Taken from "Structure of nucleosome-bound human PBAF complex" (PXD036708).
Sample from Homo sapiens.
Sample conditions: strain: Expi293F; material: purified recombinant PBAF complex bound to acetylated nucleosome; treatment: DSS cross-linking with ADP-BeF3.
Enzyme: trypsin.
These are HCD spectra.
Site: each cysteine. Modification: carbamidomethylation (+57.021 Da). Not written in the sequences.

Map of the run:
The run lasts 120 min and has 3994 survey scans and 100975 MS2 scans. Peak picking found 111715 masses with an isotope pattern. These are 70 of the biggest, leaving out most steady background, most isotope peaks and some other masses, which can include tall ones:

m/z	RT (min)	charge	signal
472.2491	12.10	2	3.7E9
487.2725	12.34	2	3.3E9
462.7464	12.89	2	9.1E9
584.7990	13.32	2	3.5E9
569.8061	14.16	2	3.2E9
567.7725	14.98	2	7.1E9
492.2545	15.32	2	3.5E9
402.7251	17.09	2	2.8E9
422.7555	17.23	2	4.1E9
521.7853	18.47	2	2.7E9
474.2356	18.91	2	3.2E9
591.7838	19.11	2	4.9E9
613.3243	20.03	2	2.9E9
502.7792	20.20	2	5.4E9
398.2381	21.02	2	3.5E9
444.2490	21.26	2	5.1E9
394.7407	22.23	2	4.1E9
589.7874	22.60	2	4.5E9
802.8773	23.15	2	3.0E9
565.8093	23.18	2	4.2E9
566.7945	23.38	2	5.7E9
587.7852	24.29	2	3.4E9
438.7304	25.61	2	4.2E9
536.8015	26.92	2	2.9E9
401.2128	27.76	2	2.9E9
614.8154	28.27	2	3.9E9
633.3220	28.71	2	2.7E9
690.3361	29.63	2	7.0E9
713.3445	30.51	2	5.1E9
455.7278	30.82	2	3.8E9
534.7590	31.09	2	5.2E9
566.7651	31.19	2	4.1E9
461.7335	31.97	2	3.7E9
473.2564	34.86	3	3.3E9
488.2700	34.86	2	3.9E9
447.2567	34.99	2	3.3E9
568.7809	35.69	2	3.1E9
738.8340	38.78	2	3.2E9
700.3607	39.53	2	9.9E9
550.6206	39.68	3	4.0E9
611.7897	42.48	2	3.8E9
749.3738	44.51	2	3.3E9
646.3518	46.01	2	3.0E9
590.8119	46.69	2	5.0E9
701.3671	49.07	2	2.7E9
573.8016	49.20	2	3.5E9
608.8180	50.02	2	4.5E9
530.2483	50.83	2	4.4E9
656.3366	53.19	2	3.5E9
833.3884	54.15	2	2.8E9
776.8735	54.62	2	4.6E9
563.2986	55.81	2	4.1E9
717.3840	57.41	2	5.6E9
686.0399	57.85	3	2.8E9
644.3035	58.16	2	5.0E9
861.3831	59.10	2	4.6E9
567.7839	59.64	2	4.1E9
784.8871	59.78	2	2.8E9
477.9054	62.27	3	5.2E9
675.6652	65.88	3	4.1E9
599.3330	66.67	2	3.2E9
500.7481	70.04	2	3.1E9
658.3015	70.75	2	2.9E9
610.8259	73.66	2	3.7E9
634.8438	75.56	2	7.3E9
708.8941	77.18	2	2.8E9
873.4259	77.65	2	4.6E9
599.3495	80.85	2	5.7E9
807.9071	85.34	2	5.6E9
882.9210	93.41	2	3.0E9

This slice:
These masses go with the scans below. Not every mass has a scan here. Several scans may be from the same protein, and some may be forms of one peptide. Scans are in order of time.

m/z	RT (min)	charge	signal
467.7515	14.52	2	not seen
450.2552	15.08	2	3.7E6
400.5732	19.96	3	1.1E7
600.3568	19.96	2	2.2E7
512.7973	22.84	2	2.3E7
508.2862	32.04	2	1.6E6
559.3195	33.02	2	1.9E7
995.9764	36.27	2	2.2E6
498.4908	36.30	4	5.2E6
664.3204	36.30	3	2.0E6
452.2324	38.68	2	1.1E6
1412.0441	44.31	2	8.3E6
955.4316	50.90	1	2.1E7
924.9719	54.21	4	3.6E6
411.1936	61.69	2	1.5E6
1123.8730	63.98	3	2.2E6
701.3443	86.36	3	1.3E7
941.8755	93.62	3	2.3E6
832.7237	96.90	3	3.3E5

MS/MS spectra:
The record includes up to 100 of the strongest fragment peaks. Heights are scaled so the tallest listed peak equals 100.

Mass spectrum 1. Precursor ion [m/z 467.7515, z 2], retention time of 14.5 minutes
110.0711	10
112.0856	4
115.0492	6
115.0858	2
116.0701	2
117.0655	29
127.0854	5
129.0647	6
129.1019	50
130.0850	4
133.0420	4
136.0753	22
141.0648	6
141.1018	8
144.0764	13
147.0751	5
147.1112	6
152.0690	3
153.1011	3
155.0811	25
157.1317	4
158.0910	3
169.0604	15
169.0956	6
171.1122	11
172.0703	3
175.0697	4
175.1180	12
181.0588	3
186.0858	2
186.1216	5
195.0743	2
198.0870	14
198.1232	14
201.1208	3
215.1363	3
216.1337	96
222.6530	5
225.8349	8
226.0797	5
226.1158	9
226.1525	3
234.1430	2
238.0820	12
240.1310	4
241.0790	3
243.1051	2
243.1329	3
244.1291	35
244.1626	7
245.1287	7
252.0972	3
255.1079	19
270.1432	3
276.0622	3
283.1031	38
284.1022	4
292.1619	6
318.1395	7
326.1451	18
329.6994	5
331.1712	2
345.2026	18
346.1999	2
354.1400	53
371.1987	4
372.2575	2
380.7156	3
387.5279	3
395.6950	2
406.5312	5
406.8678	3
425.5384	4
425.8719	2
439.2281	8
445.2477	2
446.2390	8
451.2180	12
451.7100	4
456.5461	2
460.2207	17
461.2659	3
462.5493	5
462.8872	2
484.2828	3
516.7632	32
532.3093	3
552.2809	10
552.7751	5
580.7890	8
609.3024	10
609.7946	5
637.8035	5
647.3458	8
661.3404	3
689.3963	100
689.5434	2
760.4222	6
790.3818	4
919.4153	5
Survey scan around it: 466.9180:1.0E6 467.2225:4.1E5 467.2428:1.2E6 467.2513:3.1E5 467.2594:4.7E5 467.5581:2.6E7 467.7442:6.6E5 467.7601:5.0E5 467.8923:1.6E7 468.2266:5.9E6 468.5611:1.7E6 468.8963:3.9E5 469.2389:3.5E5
ID: SSLYIHSK (confidence 99%)
Protein: Zinc finger protein ZXDC (ZXDC, Q2QGD7) (or a close relative)
Ion assignments: 147.1112 (y1); 234.1430 (y2); 371.1987 (y3); 484.2828 (y4); 647.3458 (y5); 760.4222 (y6); 380.7156 (y6++); 175.0697 (b2); 451.2180 (b4); 129.1019 (y1-H2O); 130.0850 (y1-NH3); 216.1337 (y2-H2O); 270.1432 (b3-H2O); 147.0751 (a2); 110.0711 (immonium H); 136.0753 (immonium Y)

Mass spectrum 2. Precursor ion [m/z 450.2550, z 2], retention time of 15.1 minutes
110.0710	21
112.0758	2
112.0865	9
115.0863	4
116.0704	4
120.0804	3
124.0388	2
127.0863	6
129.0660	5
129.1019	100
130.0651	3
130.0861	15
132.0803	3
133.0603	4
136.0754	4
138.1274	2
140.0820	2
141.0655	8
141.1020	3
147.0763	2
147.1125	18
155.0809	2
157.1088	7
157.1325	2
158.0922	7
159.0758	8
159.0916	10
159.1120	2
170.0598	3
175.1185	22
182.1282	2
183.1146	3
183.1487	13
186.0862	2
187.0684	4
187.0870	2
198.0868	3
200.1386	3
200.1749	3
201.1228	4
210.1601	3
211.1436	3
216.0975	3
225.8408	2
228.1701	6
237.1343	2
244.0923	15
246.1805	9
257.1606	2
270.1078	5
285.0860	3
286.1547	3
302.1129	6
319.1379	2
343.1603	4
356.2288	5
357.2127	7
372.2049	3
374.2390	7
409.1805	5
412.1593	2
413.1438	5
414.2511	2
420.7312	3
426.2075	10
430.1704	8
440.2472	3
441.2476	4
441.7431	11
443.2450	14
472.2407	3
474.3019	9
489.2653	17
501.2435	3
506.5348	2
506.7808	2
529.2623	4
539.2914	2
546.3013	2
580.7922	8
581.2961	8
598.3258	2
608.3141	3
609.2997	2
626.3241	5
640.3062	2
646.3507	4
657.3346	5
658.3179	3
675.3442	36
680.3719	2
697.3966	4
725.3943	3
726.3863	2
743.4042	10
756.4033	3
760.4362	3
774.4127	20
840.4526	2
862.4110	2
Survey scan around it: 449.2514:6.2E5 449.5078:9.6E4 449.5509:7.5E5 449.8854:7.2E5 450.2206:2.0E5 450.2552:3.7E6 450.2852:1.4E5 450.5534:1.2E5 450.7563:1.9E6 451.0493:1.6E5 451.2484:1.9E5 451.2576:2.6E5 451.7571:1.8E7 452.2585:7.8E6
ID: RPGDLSVR (confidence 99%)
Protein: SWI/SNF-related matrix-associated actin-dependent regulator of chromatin subfamily D member 3 (SMARCD3, Q6STE5)
Ion assignments: 175.1185 (y1); 474.3019 (y4); 646.3507 (y6); 743.4042 (y7); 372.2049 (y7++); 426.2075 (b4); 539.2914 (b5); 626.3241 (b6); 725.3943 (b7); 157.1088 (y1-H2O); 158.0922 (y1-NH3); 257.1606 (y2-NH3); 237.1343 (b2-NH3); 409.1805 (b4-NH3); 608.3141 (b6-H2O); 609.2997 (b6-NH3); 598.3258 (a6); 697.3966 (a7); 441.2476 (precursor-H2O++); 441.7431 (precursor-NH3++); 112.0865 (immonium R-NH3)

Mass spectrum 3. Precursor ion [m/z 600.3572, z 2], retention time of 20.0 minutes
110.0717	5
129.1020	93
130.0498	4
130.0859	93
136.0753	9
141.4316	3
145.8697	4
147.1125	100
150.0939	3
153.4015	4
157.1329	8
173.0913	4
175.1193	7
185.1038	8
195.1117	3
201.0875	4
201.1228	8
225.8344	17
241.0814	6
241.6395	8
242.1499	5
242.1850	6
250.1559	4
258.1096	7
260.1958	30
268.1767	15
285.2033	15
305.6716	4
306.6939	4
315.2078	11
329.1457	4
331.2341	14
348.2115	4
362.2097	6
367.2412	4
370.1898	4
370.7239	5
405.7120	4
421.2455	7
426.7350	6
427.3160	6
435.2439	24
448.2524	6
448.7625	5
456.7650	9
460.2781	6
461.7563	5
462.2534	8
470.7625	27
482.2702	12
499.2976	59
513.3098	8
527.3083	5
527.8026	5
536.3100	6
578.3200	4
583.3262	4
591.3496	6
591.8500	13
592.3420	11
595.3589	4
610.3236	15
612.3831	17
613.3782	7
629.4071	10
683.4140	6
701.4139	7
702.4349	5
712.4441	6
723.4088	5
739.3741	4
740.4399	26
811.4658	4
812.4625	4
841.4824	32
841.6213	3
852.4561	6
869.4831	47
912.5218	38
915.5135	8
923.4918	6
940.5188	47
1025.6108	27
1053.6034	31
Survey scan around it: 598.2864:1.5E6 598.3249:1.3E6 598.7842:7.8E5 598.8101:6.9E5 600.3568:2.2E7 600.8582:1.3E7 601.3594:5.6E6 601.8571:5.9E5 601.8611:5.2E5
ID: KRVDIQEALK (confidence 99%)
Protein: SWI/SNF-related matrix-associated actin-dependent regulator of chromatin subfamily D member 3 (SMARCD3, Q6STE5)
Ion assignments: 147.1125 (y1); 260.1958 (y2); 331.2341 (y3); 460.2781 (y4); 701.4139 (y6); 915.5135 (y8); 536.3100 (y9++); 285.2033 (b2); 499.2976 (b4); 612.3831 (b5); 306.6939 (b5++); 740.4399 (b6); 370.7239 (b6++); 869.4831 (b7); 435.2439 (b7++); 940.5188 (b8); 470.7625 (b8++); 1053.6034 (b9); 527.3083 (b9++); 129.1020 (y1-H2O); 130.0859 (y1-NH3); 242.1850 (y2-H2O); 683.4140 (y6-H2O); 527.8026 (y9-NH3++); 268.1767 (b2-NH3); 367.2412 (b3-NH3); 482.2702 (b4-NH3); 595.3589 (b5-NH3); 723.4088 (b6-NH3); 362.2097 (b6-NH3++); 852.4561 (b7-NH3); 426.7350 (b7-NH3++); 923.4918 (b8-NH3); 461.7563 (b8-H2O++); 462.2534 (b8-NH3++); 712.4441 (a6); 841.4824 (a7); 912.5218 (a8); 1025.6108 (a9); 591.3496 (precursor-H2O++); 591.8500 (precursor-NH3++); 173.0913 (internal EA-CO); 201.0875 (internal EA); 242.1499 (internal IQ); 258.1096 (internal QE); 329.1457 (internal QEA)

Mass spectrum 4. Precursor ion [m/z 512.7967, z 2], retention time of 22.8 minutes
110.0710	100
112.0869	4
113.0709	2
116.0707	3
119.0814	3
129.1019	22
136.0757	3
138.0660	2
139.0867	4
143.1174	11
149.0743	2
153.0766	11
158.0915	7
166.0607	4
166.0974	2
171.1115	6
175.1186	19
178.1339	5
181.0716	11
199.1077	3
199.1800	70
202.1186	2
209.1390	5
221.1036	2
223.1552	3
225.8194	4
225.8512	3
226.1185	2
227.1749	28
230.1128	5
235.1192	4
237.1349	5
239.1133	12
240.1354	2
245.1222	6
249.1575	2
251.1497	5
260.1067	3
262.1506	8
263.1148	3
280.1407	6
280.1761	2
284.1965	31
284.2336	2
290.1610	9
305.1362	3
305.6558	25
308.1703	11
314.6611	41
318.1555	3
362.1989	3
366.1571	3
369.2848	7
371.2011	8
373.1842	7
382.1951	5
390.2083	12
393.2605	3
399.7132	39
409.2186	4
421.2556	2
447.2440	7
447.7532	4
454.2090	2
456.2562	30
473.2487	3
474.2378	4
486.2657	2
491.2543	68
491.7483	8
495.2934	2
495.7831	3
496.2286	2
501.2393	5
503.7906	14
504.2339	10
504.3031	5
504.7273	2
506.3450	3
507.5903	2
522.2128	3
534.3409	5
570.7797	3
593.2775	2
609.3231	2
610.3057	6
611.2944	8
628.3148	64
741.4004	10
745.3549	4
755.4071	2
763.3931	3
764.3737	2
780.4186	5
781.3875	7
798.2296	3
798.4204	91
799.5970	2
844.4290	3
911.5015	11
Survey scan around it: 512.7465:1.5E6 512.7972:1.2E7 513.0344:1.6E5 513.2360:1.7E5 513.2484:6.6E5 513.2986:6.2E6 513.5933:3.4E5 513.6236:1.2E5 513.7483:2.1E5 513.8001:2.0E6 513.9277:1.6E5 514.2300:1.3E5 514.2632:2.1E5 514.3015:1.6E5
ID: LLGLHTQSR (confidence 99%)
Protein: SWI/SNF-related matrix-associated actin-dependent regulator of chromatin subfamily D member 3 (SMARCD3, Q6STE5)
Ion assignments: 175.1186 (y1); 262.1506 (y2); 390.2083 (y3); 491.2543 (y4); 628.3148 (y5); 314.6611 (y5++); 741.4004 (y6); 371.2011 (y6++); 798.4204 (y7); 399.7132 (y7++); 911.5015 (y8); 456.2562 (y8++); 227.1749 (b2); 284.1965 (b3); 534.3409 (b5); 158.0915 (y1-NH3); 245.1222 (y2-NH3); 373.1842 (y3-NH3); 473.2487 (y4-H2O); 610.3057 (y5-H2O); 611.2944 (y5-NH3); 305.6558 (y5-H2O++); 362.1989 (y6-H2O++); 781.3875 (y7-NH3); 199.1800 (a2); 506.3450 (a5); 503.7906 (precursor-H2O++); 143.1174 (internal LG-CO); 171.1115 (internal LG); 202.1186 (internal TQ-CO); 221.1036 (internal HT-H2O); 223.1552 (internal LH-CO); 230.1128 (internal TQ); 239.1133 (internal HT); 251.1497 (internal LH); 308.1703 (internal GLH); 409.2186 (internal GLHT); 421.2556 (internal LGLH); 110.0710 (immonium H); 112.0869 (immonium R-NH3)

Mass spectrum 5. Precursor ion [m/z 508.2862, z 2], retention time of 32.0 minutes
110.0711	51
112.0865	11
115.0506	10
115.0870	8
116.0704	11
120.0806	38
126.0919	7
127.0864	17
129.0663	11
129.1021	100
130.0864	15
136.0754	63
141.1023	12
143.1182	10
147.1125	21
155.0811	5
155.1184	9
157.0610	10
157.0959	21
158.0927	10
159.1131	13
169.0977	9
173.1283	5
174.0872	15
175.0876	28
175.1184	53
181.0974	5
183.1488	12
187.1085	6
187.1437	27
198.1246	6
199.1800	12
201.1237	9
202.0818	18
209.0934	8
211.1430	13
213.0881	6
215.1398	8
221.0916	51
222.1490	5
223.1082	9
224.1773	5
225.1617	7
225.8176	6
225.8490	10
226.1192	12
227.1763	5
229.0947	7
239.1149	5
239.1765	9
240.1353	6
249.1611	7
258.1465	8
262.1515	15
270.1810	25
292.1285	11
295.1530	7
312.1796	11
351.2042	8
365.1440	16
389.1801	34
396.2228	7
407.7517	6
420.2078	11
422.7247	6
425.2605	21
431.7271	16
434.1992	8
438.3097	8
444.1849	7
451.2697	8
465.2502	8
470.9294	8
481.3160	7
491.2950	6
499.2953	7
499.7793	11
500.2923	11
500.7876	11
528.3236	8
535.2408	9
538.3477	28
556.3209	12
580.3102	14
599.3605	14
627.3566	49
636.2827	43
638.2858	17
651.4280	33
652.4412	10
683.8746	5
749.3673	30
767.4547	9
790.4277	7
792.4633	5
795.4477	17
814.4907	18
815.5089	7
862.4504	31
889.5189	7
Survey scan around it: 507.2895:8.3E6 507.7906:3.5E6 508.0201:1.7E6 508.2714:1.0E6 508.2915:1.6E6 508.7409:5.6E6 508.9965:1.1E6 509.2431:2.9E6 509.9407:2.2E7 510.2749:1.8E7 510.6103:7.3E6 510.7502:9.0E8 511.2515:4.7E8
ID: NSYLILHR (confidence 99%)
Protein: Zinc finger protein with KRAB and SCAN domains 1 (ZKSCAN1, P17029)
Ion assignments: 175.1184 (y1); 312.1796 (y2); 425.2605 (y3); 538.3477 (y4); 651.4280 (y5); 814.4907 (y6); 407.7517 (y6++); 451.2697 (y7++); 202.0818 (b2); 365.1440 (b3); 158.0927 (y1-NH3); 295.1530 (y2-NH3); 174.0872 (a2); 110.0711 (immonium H); 112.0865 (immonium R-NH3); 136.0754 (immonium Y)

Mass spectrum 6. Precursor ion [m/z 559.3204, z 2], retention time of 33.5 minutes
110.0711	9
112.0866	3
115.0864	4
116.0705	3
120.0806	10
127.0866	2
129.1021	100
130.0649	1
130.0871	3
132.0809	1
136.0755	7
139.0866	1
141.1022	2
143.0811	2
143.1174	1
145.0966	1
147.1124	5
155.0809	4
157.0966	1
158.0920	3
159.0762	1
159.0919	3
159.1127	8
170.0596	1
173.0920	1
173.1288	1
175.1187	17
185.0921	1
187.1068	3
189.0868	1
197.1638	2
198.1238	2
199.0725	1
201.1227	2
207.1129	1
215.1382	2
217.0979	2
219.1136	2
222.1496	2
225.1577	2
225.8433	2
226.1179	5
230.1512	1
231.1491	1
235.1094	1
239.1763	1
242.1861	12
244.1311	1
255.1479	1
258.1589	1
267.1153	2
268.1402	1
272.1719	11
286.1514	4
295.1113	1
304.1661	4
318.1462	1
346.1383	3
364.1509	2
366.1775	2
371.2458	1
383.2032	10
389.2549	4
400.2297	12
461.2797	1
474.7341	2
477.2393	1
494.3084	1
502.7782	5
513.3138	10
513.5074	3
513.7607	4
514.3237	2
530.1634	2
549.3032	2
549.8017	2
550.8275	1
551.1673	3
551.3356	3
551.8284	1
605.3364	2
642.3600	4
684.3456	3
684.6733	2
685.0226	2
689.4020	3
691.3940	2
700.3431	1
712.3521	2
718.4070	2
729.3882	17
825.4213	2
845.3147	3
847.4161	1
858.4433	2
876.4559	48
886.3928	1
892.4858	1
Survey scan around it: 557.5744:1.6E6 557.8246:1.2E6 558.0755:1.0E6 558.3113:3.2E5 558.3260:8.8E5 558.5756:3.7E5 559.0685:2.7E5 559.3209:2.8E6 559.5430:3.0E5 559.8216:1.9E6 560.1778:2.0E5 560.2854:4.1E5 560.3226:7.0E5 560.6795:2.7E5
ID: LKFSEIPQR (confidence 99%)
Protein: SWI/SNF-related matrix-associated actin-dependent regulator of chromatin subfamily D member 3 (SMARCD3, Q6STE5)
Ion assignments: 175.1187 (y1); 400.2297 (y3); 513.3138 (y4); 642.3600 (y5); 729.3882 (y6); 876.4559 (y7); 502.7782 (y8++); 242.1861 (b2); 389.2549 (b3); 718.4070 (b6); 158.0920 (y1-NH3); 286.1514 (y2-NH3); 383.2032 (y3-NH3); 858.4433 (y7-H2O); 225.1577 (b2-NH3); 371.2458 (b3-H2O); 346.1383 (internal FSE-H2O); 364.1509 (internal FSE); 112.0866 (immonium R-NH3); 120.0806 (immonium F)

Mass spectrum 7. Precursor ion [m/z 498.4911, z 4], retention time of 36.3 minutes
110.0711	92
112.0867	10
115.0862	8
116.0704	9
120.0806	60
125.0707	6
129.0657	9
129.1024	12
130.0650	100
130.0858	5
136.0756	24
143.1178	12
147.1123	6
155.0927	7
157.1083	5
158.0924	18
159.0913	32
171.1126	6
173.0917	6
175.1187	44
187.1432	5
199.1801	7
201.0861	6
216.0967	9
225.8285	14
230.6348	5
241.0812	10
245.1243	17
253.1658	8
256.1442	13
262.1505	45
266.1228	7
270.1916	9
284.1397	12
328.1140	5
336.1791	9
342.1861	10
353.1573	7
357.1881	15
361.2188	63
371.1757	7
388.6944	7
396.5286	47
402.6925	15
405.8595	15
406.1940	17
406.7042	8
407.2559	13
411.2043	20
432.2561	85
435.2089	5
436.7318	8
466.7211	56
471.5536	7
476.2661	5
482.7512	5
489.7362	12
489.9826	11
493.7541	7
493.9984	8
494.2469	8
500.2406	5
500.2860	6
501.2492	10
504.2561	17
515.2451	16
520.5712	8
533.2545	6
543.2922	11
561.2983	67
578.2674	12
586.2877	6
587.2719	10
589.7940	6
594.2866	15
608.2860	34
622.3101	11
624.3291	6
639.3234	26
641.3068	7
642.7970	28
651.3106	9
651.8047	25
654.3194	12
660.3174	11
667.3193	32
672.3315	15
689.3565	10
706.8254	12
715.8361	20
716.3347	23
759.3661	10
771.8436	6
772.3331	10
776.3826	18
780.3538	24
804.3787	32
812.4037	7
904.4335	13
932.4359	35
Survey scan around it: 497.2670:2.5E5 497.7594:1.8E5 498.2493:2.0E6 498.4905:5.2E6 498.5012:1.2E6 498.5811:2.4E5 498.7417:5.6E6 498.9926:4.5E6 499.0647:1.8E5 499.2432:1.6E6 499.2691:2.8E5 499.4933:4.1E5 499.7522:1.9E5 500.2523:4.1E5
ID: RAEFYHQPWSQEAVSR (confidence 99%)
Protein: SWI/SNF-related matrix-associated actin-dependent regulator of chromatin subfamily D member 3 (SMARCD3, Q6STE5)
Ion assignments: 175.1187 (y1); 262.1505 (y2); 361.2188 (y3); 432.2561 (y4); 561.2983 (y5); 689.3565 (y6); 776.3826 (y7); 388.6944 (y7++); 357.1881 (b3); 504.2561 (b4); 667.3193 (b5); 804.3787 (b6); 402.6925 (b6++); 932.4359 (b7); 466.7211 (b7++); 515.2451 (b8++); 608.2860 (b9++); 405.8595 (b9+++); 651.8047 (b10++); 715.8361 (b11++); 780.3538 (b12++); 520.5712 (b12+++); 157.1083 (y1-H2O); 158.0924 (y1-NH3); 245.1243 (y2-NH3); 543.2922 (y5-H2O); 672.3315 (y6-NH3); 336.1791 (y6-H2O++); 759.3661 (y7-NH3); 642.7970 (b10-H2O++); 706.8254 (b11-H2O++); 771.8436 (b12-NH3++); 639.3234 (a5); 143.1178 (internal AV-CO); 171.1126 (internal AV); 173.0917 (internal AE-CO); 201.0861 (internal AE); 216.0967 (internal SQ); 256.1442 (internal PW-CO); 266.1228 (internal HQ); 284.1397 (internal PW); 110.0711 (immonium H); 112.0867 (immonium R-NH3); 120.0806 (immonium F); 136.0756 (immonium Y); 159.0913 (immonium W); 406.1940 (b9+++ isotope); 716.3347 (b11++ isotope)

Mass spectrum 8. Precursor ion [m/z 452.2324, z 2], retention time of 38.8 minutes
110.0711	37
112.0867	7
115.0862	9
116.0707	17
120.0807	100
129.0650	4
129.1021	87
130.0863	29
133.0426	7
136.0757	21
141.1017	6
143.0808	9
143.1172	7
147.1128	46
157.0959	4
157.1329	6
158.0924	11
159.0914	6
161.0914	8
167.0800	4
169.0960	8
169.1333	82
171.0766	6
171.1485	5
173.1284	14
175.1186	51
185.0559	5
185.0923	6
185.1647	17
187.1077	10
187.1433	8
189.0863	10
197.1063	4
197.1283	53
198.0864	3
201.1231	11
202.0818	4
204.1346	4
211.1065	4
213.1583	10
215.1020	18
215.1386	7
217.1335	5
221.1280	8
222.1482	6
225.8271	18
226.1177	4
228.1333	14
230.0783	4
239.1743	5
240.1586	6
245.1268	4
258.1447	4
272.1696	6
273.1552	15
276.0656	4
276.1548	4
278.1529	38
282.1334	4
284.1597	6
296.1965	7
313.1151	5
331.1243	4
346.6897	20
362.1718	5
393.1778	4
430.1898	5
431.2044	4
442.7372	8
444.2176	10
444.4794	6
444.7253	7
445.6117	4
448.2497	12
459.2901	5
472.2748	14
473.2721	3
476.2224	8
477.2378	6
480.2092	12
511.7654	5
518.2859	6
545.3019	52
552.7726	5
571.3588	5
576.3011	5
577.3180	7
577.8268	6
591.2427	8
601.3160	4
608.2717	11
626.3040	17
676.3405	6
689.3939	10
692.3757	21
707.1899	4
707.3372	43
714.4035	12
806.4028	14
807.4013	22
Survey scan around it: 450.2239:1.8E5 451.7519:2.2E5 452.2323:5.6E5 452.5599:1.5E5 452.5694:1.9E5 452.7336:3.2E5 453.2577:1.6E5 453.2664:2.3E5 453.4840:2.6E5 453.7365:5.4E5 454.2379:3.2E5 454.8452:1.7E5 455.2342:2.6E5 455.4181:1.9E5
ID: unknown

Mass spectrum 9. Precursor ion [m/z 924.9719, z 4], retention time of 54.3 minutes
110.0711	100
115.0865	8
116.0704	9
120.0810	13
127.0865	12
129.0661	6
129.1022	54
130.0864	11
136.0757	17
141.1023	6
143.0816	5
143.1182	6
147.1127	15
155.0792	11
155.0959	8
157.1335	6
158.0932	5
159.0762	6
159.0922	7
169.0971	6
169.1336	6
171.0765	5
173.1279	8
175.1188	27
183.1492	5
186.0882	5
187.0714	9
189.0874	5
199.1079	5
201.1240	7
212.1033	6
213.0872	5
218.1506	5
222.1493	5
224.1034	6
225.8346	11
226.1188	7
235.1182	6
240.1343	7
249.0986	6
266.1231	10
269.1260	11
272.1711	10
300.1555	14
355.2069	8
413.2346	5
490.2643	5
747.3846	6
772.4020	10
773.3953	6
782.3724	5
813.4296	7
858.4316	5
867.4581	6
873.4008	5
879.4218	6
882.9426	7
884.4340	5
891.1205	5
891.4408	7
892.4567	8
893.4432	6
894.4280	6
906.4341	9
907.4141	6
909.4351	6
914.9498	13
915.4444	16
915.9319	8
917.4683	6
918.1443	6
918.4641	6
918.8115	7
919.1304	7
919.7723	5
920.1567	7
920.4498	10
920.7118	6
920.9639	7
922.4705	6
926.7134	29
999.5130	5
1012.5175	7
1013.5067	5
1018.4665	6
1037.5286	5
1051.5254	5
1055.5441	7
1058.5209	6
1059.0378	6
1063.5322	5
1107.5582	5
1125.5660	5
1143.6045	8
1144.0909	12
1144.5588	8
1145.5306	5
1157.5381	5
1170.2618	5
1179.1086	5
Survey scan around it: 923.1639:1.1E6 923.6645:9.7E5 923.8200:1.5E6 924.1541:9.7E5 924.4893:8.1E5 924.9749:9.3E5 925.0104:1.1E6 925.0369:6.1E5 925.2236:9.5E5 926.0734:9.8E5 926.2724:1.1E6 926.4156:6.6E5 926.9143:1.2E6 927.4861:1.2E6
ID: unassigned

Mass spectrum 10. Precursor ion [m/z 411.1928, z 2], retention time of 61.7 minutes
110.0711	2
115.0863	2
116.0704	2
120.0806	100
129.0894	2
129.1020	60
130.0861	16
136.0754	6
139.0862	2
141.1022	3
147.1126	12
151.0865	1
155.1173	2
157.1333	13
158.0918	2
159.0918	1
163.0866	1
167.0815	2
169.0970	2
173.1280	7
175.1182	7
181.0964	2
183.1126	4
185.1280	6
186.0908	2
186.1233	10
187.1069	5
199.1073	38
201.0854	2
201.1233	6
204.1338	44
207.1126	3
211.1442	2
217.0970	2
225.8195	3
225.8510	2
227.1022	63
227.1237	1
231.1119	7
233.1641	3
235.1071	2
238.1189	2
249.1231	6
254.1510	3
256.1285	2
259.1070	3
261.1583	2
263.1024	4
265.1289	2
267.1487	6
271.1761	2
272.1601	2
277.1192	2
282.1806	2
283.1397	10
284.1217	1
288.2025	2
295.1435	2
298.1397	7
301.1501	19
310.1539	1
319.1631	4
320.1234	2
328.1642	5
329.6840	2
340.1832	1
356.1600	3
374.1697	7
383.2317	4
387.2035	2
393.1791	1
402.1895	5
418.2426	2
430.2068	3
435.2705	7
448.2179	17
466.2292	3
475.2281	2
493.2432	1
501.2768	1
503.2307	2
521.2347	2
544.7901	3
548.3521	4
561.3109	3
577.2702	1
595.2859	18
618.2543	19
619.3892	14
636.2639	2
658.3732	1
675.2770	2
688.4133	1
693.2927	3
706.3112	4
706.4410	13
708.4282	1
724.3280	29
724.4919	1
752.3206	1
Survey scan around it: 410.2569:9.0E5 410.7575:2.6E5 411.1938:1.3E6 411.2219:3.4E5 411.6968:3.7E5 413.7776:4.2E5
ID: KGGMEDGK (confidence 95%)
Protein: Disks large-associated protein 4 (DLGAP4, Q9Y2H0)
Ion assignments: 147.1126 (y1); 204.1338 (y2); 319.1631 (y3); 636.2639 (y6); 693.2927 (y7); 186.1233 (b2); 503.2307 (b5); 618.2543 (b6); 675.2770 (b7); 129.1020 (y1-H2O); 130.0861 (y1-NH3); 187.1069 (y2-NH3); 301.1501 (y3-H2O); 169.0970 (b2-NH3); 402.1895 (precursor-H2O++)

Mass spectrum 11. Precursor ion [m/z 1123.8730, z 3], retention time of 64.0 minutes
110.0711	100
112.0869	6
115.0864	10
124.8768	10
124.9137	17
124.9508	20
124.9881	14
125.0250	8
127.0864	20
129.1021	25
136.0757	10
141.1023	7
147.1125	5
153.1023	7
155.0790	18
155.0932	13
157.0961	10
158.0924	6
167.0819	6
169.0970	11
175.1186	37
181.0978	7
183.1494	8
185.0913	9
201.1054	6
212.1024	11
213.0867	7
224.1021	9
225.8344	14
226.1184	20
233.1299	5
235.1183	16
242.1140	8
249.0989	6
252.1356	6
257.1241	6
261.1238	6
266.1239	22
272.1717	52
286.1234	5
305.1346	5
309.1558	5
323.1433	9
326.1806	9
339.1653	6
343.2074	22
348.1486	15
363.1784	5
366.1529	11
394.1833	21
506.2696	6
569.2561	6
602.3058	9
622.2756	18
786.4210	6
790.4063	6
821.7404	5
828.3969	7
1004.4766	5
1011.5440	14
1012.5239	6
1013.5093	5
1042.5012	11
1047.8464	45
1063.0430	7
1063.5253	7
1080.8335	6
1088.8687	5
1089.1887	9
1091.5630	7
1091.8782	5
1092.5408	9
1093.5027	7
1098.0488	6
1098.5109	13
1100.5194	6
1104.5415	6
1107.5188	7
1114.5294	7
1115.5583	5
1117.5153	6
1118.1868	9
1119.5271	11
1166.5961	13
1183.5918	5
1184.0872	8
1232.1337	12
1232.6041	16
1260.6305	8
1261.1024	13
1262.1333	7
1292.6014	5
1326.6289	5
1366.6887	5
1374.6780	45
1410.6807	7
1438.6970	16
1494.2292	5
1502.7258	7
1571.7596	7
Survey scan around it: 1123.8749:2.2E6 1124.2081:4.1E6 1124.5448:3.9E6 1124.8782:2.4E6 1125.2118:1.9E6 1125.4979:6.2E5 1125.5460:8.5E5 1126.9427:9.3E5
ID: MPHQGAPMGPPGSPYMGSPAVRPGLAPAGMEPAR (confidence 90%)
Protein: SWI/SNF-related matrix-associated actin-dependent regulator of chromatin subfamily D member 3 (SMARCD3, Q6STE5)
Ion assignments: 175.1186 (y1); 343.2074 (y3); 828.3969 (y8); 1012.5239 (y10); 1166.5961 (y12); 1063.0430 (y21++); 1183.5918 (y24++); 1232.1337 (y25++); 1260.6305 (y26++); 1374.6780 (y28++); 1438.6970 (y30++); 1502.7258 (y31++); 1047.8464 (y32+++); 366.1529 (b3); 622.2756 (b6); 158.0924 (y1-NH3); 326.1806 (y3-NH3); 786.4210 (y16-H2O++); 1098.0488 (y22-NH3++); 1494.2292 (y31-NH3++); 348.1486 (b3-H2O); 1093.5027 (b22-H2O++); 201.1054 (a2); 1118.1868 (precursor-NH3+++); 224.1021 (internal PGS-H2O); 226.1184 (internal GAP); 242.1140 (internal PGS); 252.1356 (internal GPP); 257.1241 (internal QGA); 286.1234 (internal PMG); 309.1558 (internal GPPG); 323.1433 (internal HQG); 339.1653 (internal PPGS); 363.1784 (internal PHQ); 394.1833 (internal HQGA); 110.0711 (immonium H); 112.0869 (immonium R-NH3); 136.0757 (immonium Y); 1184.0872 (y24++ isotope)

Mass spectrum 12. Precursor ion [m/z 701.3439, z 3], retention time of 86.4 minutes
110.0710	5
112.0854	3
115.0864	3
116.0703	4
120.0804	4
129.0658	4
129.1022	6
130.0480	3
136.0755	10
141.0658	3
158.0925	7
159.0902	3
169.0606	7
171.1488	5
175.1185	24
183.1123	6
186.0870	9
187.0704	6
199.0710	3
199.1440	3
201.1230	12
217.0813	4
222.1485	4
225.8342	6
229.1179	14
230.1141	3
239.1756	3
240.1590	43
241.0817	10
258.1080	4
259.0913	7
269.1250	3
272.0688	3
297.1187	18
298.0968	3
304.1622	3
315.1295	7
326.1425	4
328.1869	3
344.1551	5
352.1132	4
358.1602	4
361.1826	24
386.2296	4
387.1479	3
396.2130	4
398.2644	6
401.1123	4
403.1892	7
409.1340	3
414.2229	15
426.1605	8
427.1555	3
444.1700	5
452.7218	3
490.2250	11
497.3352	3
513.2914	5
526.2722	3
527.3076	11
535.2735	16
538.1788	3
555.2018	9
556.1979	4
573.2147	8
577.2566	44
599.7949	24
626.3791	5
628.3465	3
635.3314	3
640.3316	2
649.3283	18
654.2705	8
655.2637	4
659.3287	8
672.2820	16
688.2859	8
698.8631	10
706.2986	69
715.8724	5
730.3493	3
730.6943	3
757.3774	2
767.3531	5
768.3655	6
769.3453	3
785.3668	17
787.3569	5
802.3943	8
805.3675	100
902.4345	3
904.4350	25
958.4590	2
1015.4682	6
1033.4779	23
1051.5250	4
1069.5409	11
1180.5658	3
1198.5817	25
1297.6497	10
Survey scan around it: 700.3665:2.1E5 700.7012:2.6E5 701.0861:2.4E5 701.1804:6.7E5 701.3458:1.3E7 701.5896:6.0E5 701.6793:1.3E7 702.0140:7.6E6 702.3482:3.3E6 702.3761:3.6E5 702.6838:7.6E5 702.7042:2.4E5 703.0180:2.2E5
ID: no confident match

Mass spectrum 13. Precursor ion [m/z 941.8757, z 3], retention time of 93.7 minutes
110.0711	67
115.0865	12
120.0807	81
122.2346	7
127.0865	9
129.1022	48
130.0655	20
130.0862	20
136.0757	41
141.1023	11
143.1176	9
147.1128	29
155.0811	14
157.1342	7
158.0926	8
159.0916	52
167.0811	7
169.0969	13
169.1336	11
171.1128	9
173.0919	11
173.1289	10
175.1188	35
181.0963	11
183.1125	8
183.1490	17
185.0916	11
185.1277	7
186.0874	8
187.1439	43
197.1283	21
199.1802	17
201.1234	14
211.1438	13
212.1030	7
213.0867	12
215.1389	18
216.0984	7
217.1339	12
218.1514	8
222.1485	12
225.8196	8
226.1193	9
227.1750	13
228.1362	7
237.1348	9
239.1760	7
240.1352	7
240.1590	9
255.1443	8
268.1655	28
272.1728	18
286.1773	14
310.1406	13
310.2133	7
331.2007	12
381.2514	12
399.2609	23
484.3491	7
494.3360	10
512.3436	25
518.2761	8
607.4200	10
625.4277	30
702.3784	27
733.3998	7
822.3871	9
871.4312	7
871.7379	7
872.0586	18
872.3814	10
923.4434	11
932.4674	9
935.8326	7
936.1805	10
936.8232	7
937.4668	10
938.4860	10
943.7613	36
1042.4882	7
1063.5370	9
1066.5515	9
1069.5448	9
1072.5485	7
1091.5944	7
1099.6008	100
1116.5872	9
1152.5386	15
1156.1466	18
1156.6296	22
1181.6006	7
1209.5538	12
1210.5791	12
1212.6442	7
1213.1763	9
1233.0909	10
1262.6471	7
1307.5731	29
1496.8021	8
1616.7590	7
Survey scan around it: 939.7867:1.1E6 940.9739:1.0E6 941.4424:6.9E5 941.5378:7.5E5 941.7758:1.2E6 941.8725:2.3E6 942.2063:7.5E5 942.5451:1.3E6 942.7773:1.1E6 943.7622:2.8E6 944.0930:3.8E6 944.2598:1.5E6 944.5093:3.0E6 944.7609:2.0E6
ID: LTALLLPPDPIVINHVISVDPSDQKK as its M+1 isotope (confidence 90%)
Protein: SWI/SNF-related matrix-associated actin-dependent regulator of chromatin subfamily D member 3 (SMARCD3, Q6STE5)
Ion assignments: 147.1128 (y1); 702.3784 (y6); 1116.5872 (y10); 1099.6008 (y20++); 1156.1466 (y21++); 215.1389 (b2); 286.1773 (b3); 399.2609 (b4); 512.3436 (b5); 625.4277 (b6); 129.1022 (y1-H2O); 130.0862 (y1-NH3); 197.1283 (b2-H2O); 268.1655 (b3-H2O); 381.2514 (b4-H2O); 494.3360 (b5-H2O); 607.4200 (b6-H2O); 187.1439 (a2); 484.3491 (a5); 310.1406 (internal PPD); 310.2133 (internal PIV); 110.0711 (immonium H)

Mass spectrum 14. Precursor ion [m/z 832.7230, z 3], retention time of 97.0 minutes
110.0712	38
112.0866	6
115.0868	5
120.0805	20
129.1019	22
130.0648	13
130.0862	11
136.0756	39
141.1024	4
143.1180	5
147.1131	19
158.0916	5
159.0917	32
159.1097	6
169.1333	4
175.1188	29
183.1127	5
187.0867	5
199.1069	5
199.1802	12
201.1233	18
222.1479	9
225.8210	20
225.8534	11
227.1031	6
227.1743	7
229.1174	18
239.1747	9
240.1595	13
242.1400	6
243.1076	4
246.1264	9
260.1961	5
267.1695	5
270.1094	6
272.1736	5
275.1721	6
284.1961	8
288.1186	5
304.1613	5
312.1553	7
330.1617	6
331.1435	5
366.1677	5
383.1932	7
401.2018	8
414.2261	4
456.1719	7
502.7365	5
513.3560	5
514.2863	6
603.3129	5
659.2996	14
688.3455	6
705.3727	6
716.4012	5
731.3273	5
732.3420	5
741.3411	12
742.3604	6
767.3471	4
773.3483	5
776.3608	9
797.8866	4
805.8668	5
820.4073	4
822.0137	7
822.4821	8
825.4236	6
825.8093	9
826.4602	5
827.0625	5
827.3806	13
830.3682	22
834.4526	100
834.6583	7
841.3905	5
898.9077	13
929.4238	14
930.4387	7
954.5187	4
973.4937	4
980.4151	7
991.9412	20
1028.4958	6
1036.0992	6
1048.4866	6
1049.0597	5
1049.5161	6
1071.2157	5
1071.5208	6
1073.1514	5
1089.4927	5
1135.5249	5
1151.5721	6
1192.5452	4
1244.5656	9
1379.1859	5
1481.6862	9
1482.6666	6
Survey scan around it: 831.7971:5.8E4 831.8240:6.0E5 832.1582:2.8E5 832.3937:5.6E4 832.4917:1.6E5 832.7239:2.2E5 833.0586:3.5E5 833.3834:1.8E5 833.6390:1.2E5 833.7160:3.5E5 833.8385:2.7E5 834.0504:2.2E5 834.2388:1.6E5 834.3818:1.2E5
ID: IDTAIWWEPTGHTFFFQEDR (confidence 99%)
Protein: Matrix metalloproteinase-15 (MMP15, P51511)
Ion assignments: 175.1188 (y1); 841.3905 (y6); 1089.4927 (y8); 1481.6862 (y12); 741.3411 (y12++); 805.8668 (y13++); 898.9077 (y14++); 991.9412 (y15++); 1048.4866 (y16++); 229.1174 (b2); 330.1617 (b3); 401.2018 (b4); 514.2863 (b5); 158.0916 (y1-NH3); 732.3420 (y12-H2O++); 312.1553 (b3-H2O); 383.1932 (b4-H2O); 201.1233 (a2); 270.1094 (internal DTA-H2O); 288.1186 (internal DTA); 110.0712 (immonium H); 112.0866 (immonium R-NH3); 120.0805 (immonium F); 159.0917 (immonium W)

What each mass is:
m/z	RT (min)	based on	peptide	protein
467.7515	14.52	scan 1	SSLYIHSK	ZXDC (or a close relative)
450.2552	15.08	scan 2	RPGDLSVR	SMARCD3
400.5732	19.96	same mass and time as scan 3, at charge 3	KRVDIQEALK	SMARCD3
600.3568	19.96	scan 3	KRVDIQEALK	SMARCD3
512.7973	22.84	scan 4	LLGLHTQSR	SMARCD3
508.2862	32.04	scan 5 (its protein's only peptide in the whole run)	NSYLILHR	ZKSCAN1 (rests on one peptide)
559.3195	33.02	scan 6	LKFSEIPQR	SMARCD3
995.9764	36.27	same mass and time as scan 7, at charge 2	RAEFYHQPWSQEAVSR	SMARCD3
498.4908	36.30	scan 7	RAEFYHQPWSQEAVSR	SMARCD3
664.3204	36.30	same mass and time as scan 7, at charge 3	RAEFYHQPWSQEAVSR	SMARCD3
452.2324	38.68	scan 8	not assigned	-
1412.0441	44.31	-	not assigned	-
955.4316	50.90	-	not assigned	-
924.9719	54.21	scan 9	not assigned	-
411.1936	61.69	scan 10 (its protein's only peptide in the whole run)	KGGMEDGK	DLGAP4 (rests on one peptide)
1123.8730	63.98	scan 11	MPHQGAPMGPPGSPYMGSPAVRPGLAPAGMEPAR	SMARCD3
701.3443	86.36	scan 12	not assigned	-
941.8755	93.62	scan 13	LTALLLPPDPIVINHVISVDPSDQKK as its M+1 isotope	SMARCD3
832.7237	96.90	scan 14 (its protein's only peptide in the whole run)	IDTAIWWEPTGHTFFFQEDR	MMP15 (rests on one peptide)

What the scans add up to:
- Scans 2, 3, 4, 6, 7, 11 and 13: 7 peptides of SWI/SNF-related matrix-associated actin-dependent regulator of chromatin subfamily D member 3 (SMARCD3, Q6STE5). These scans cover residues 36-69, 139-148, 242-249, 272-280, 320-354 and 446-461 of its 483 residues.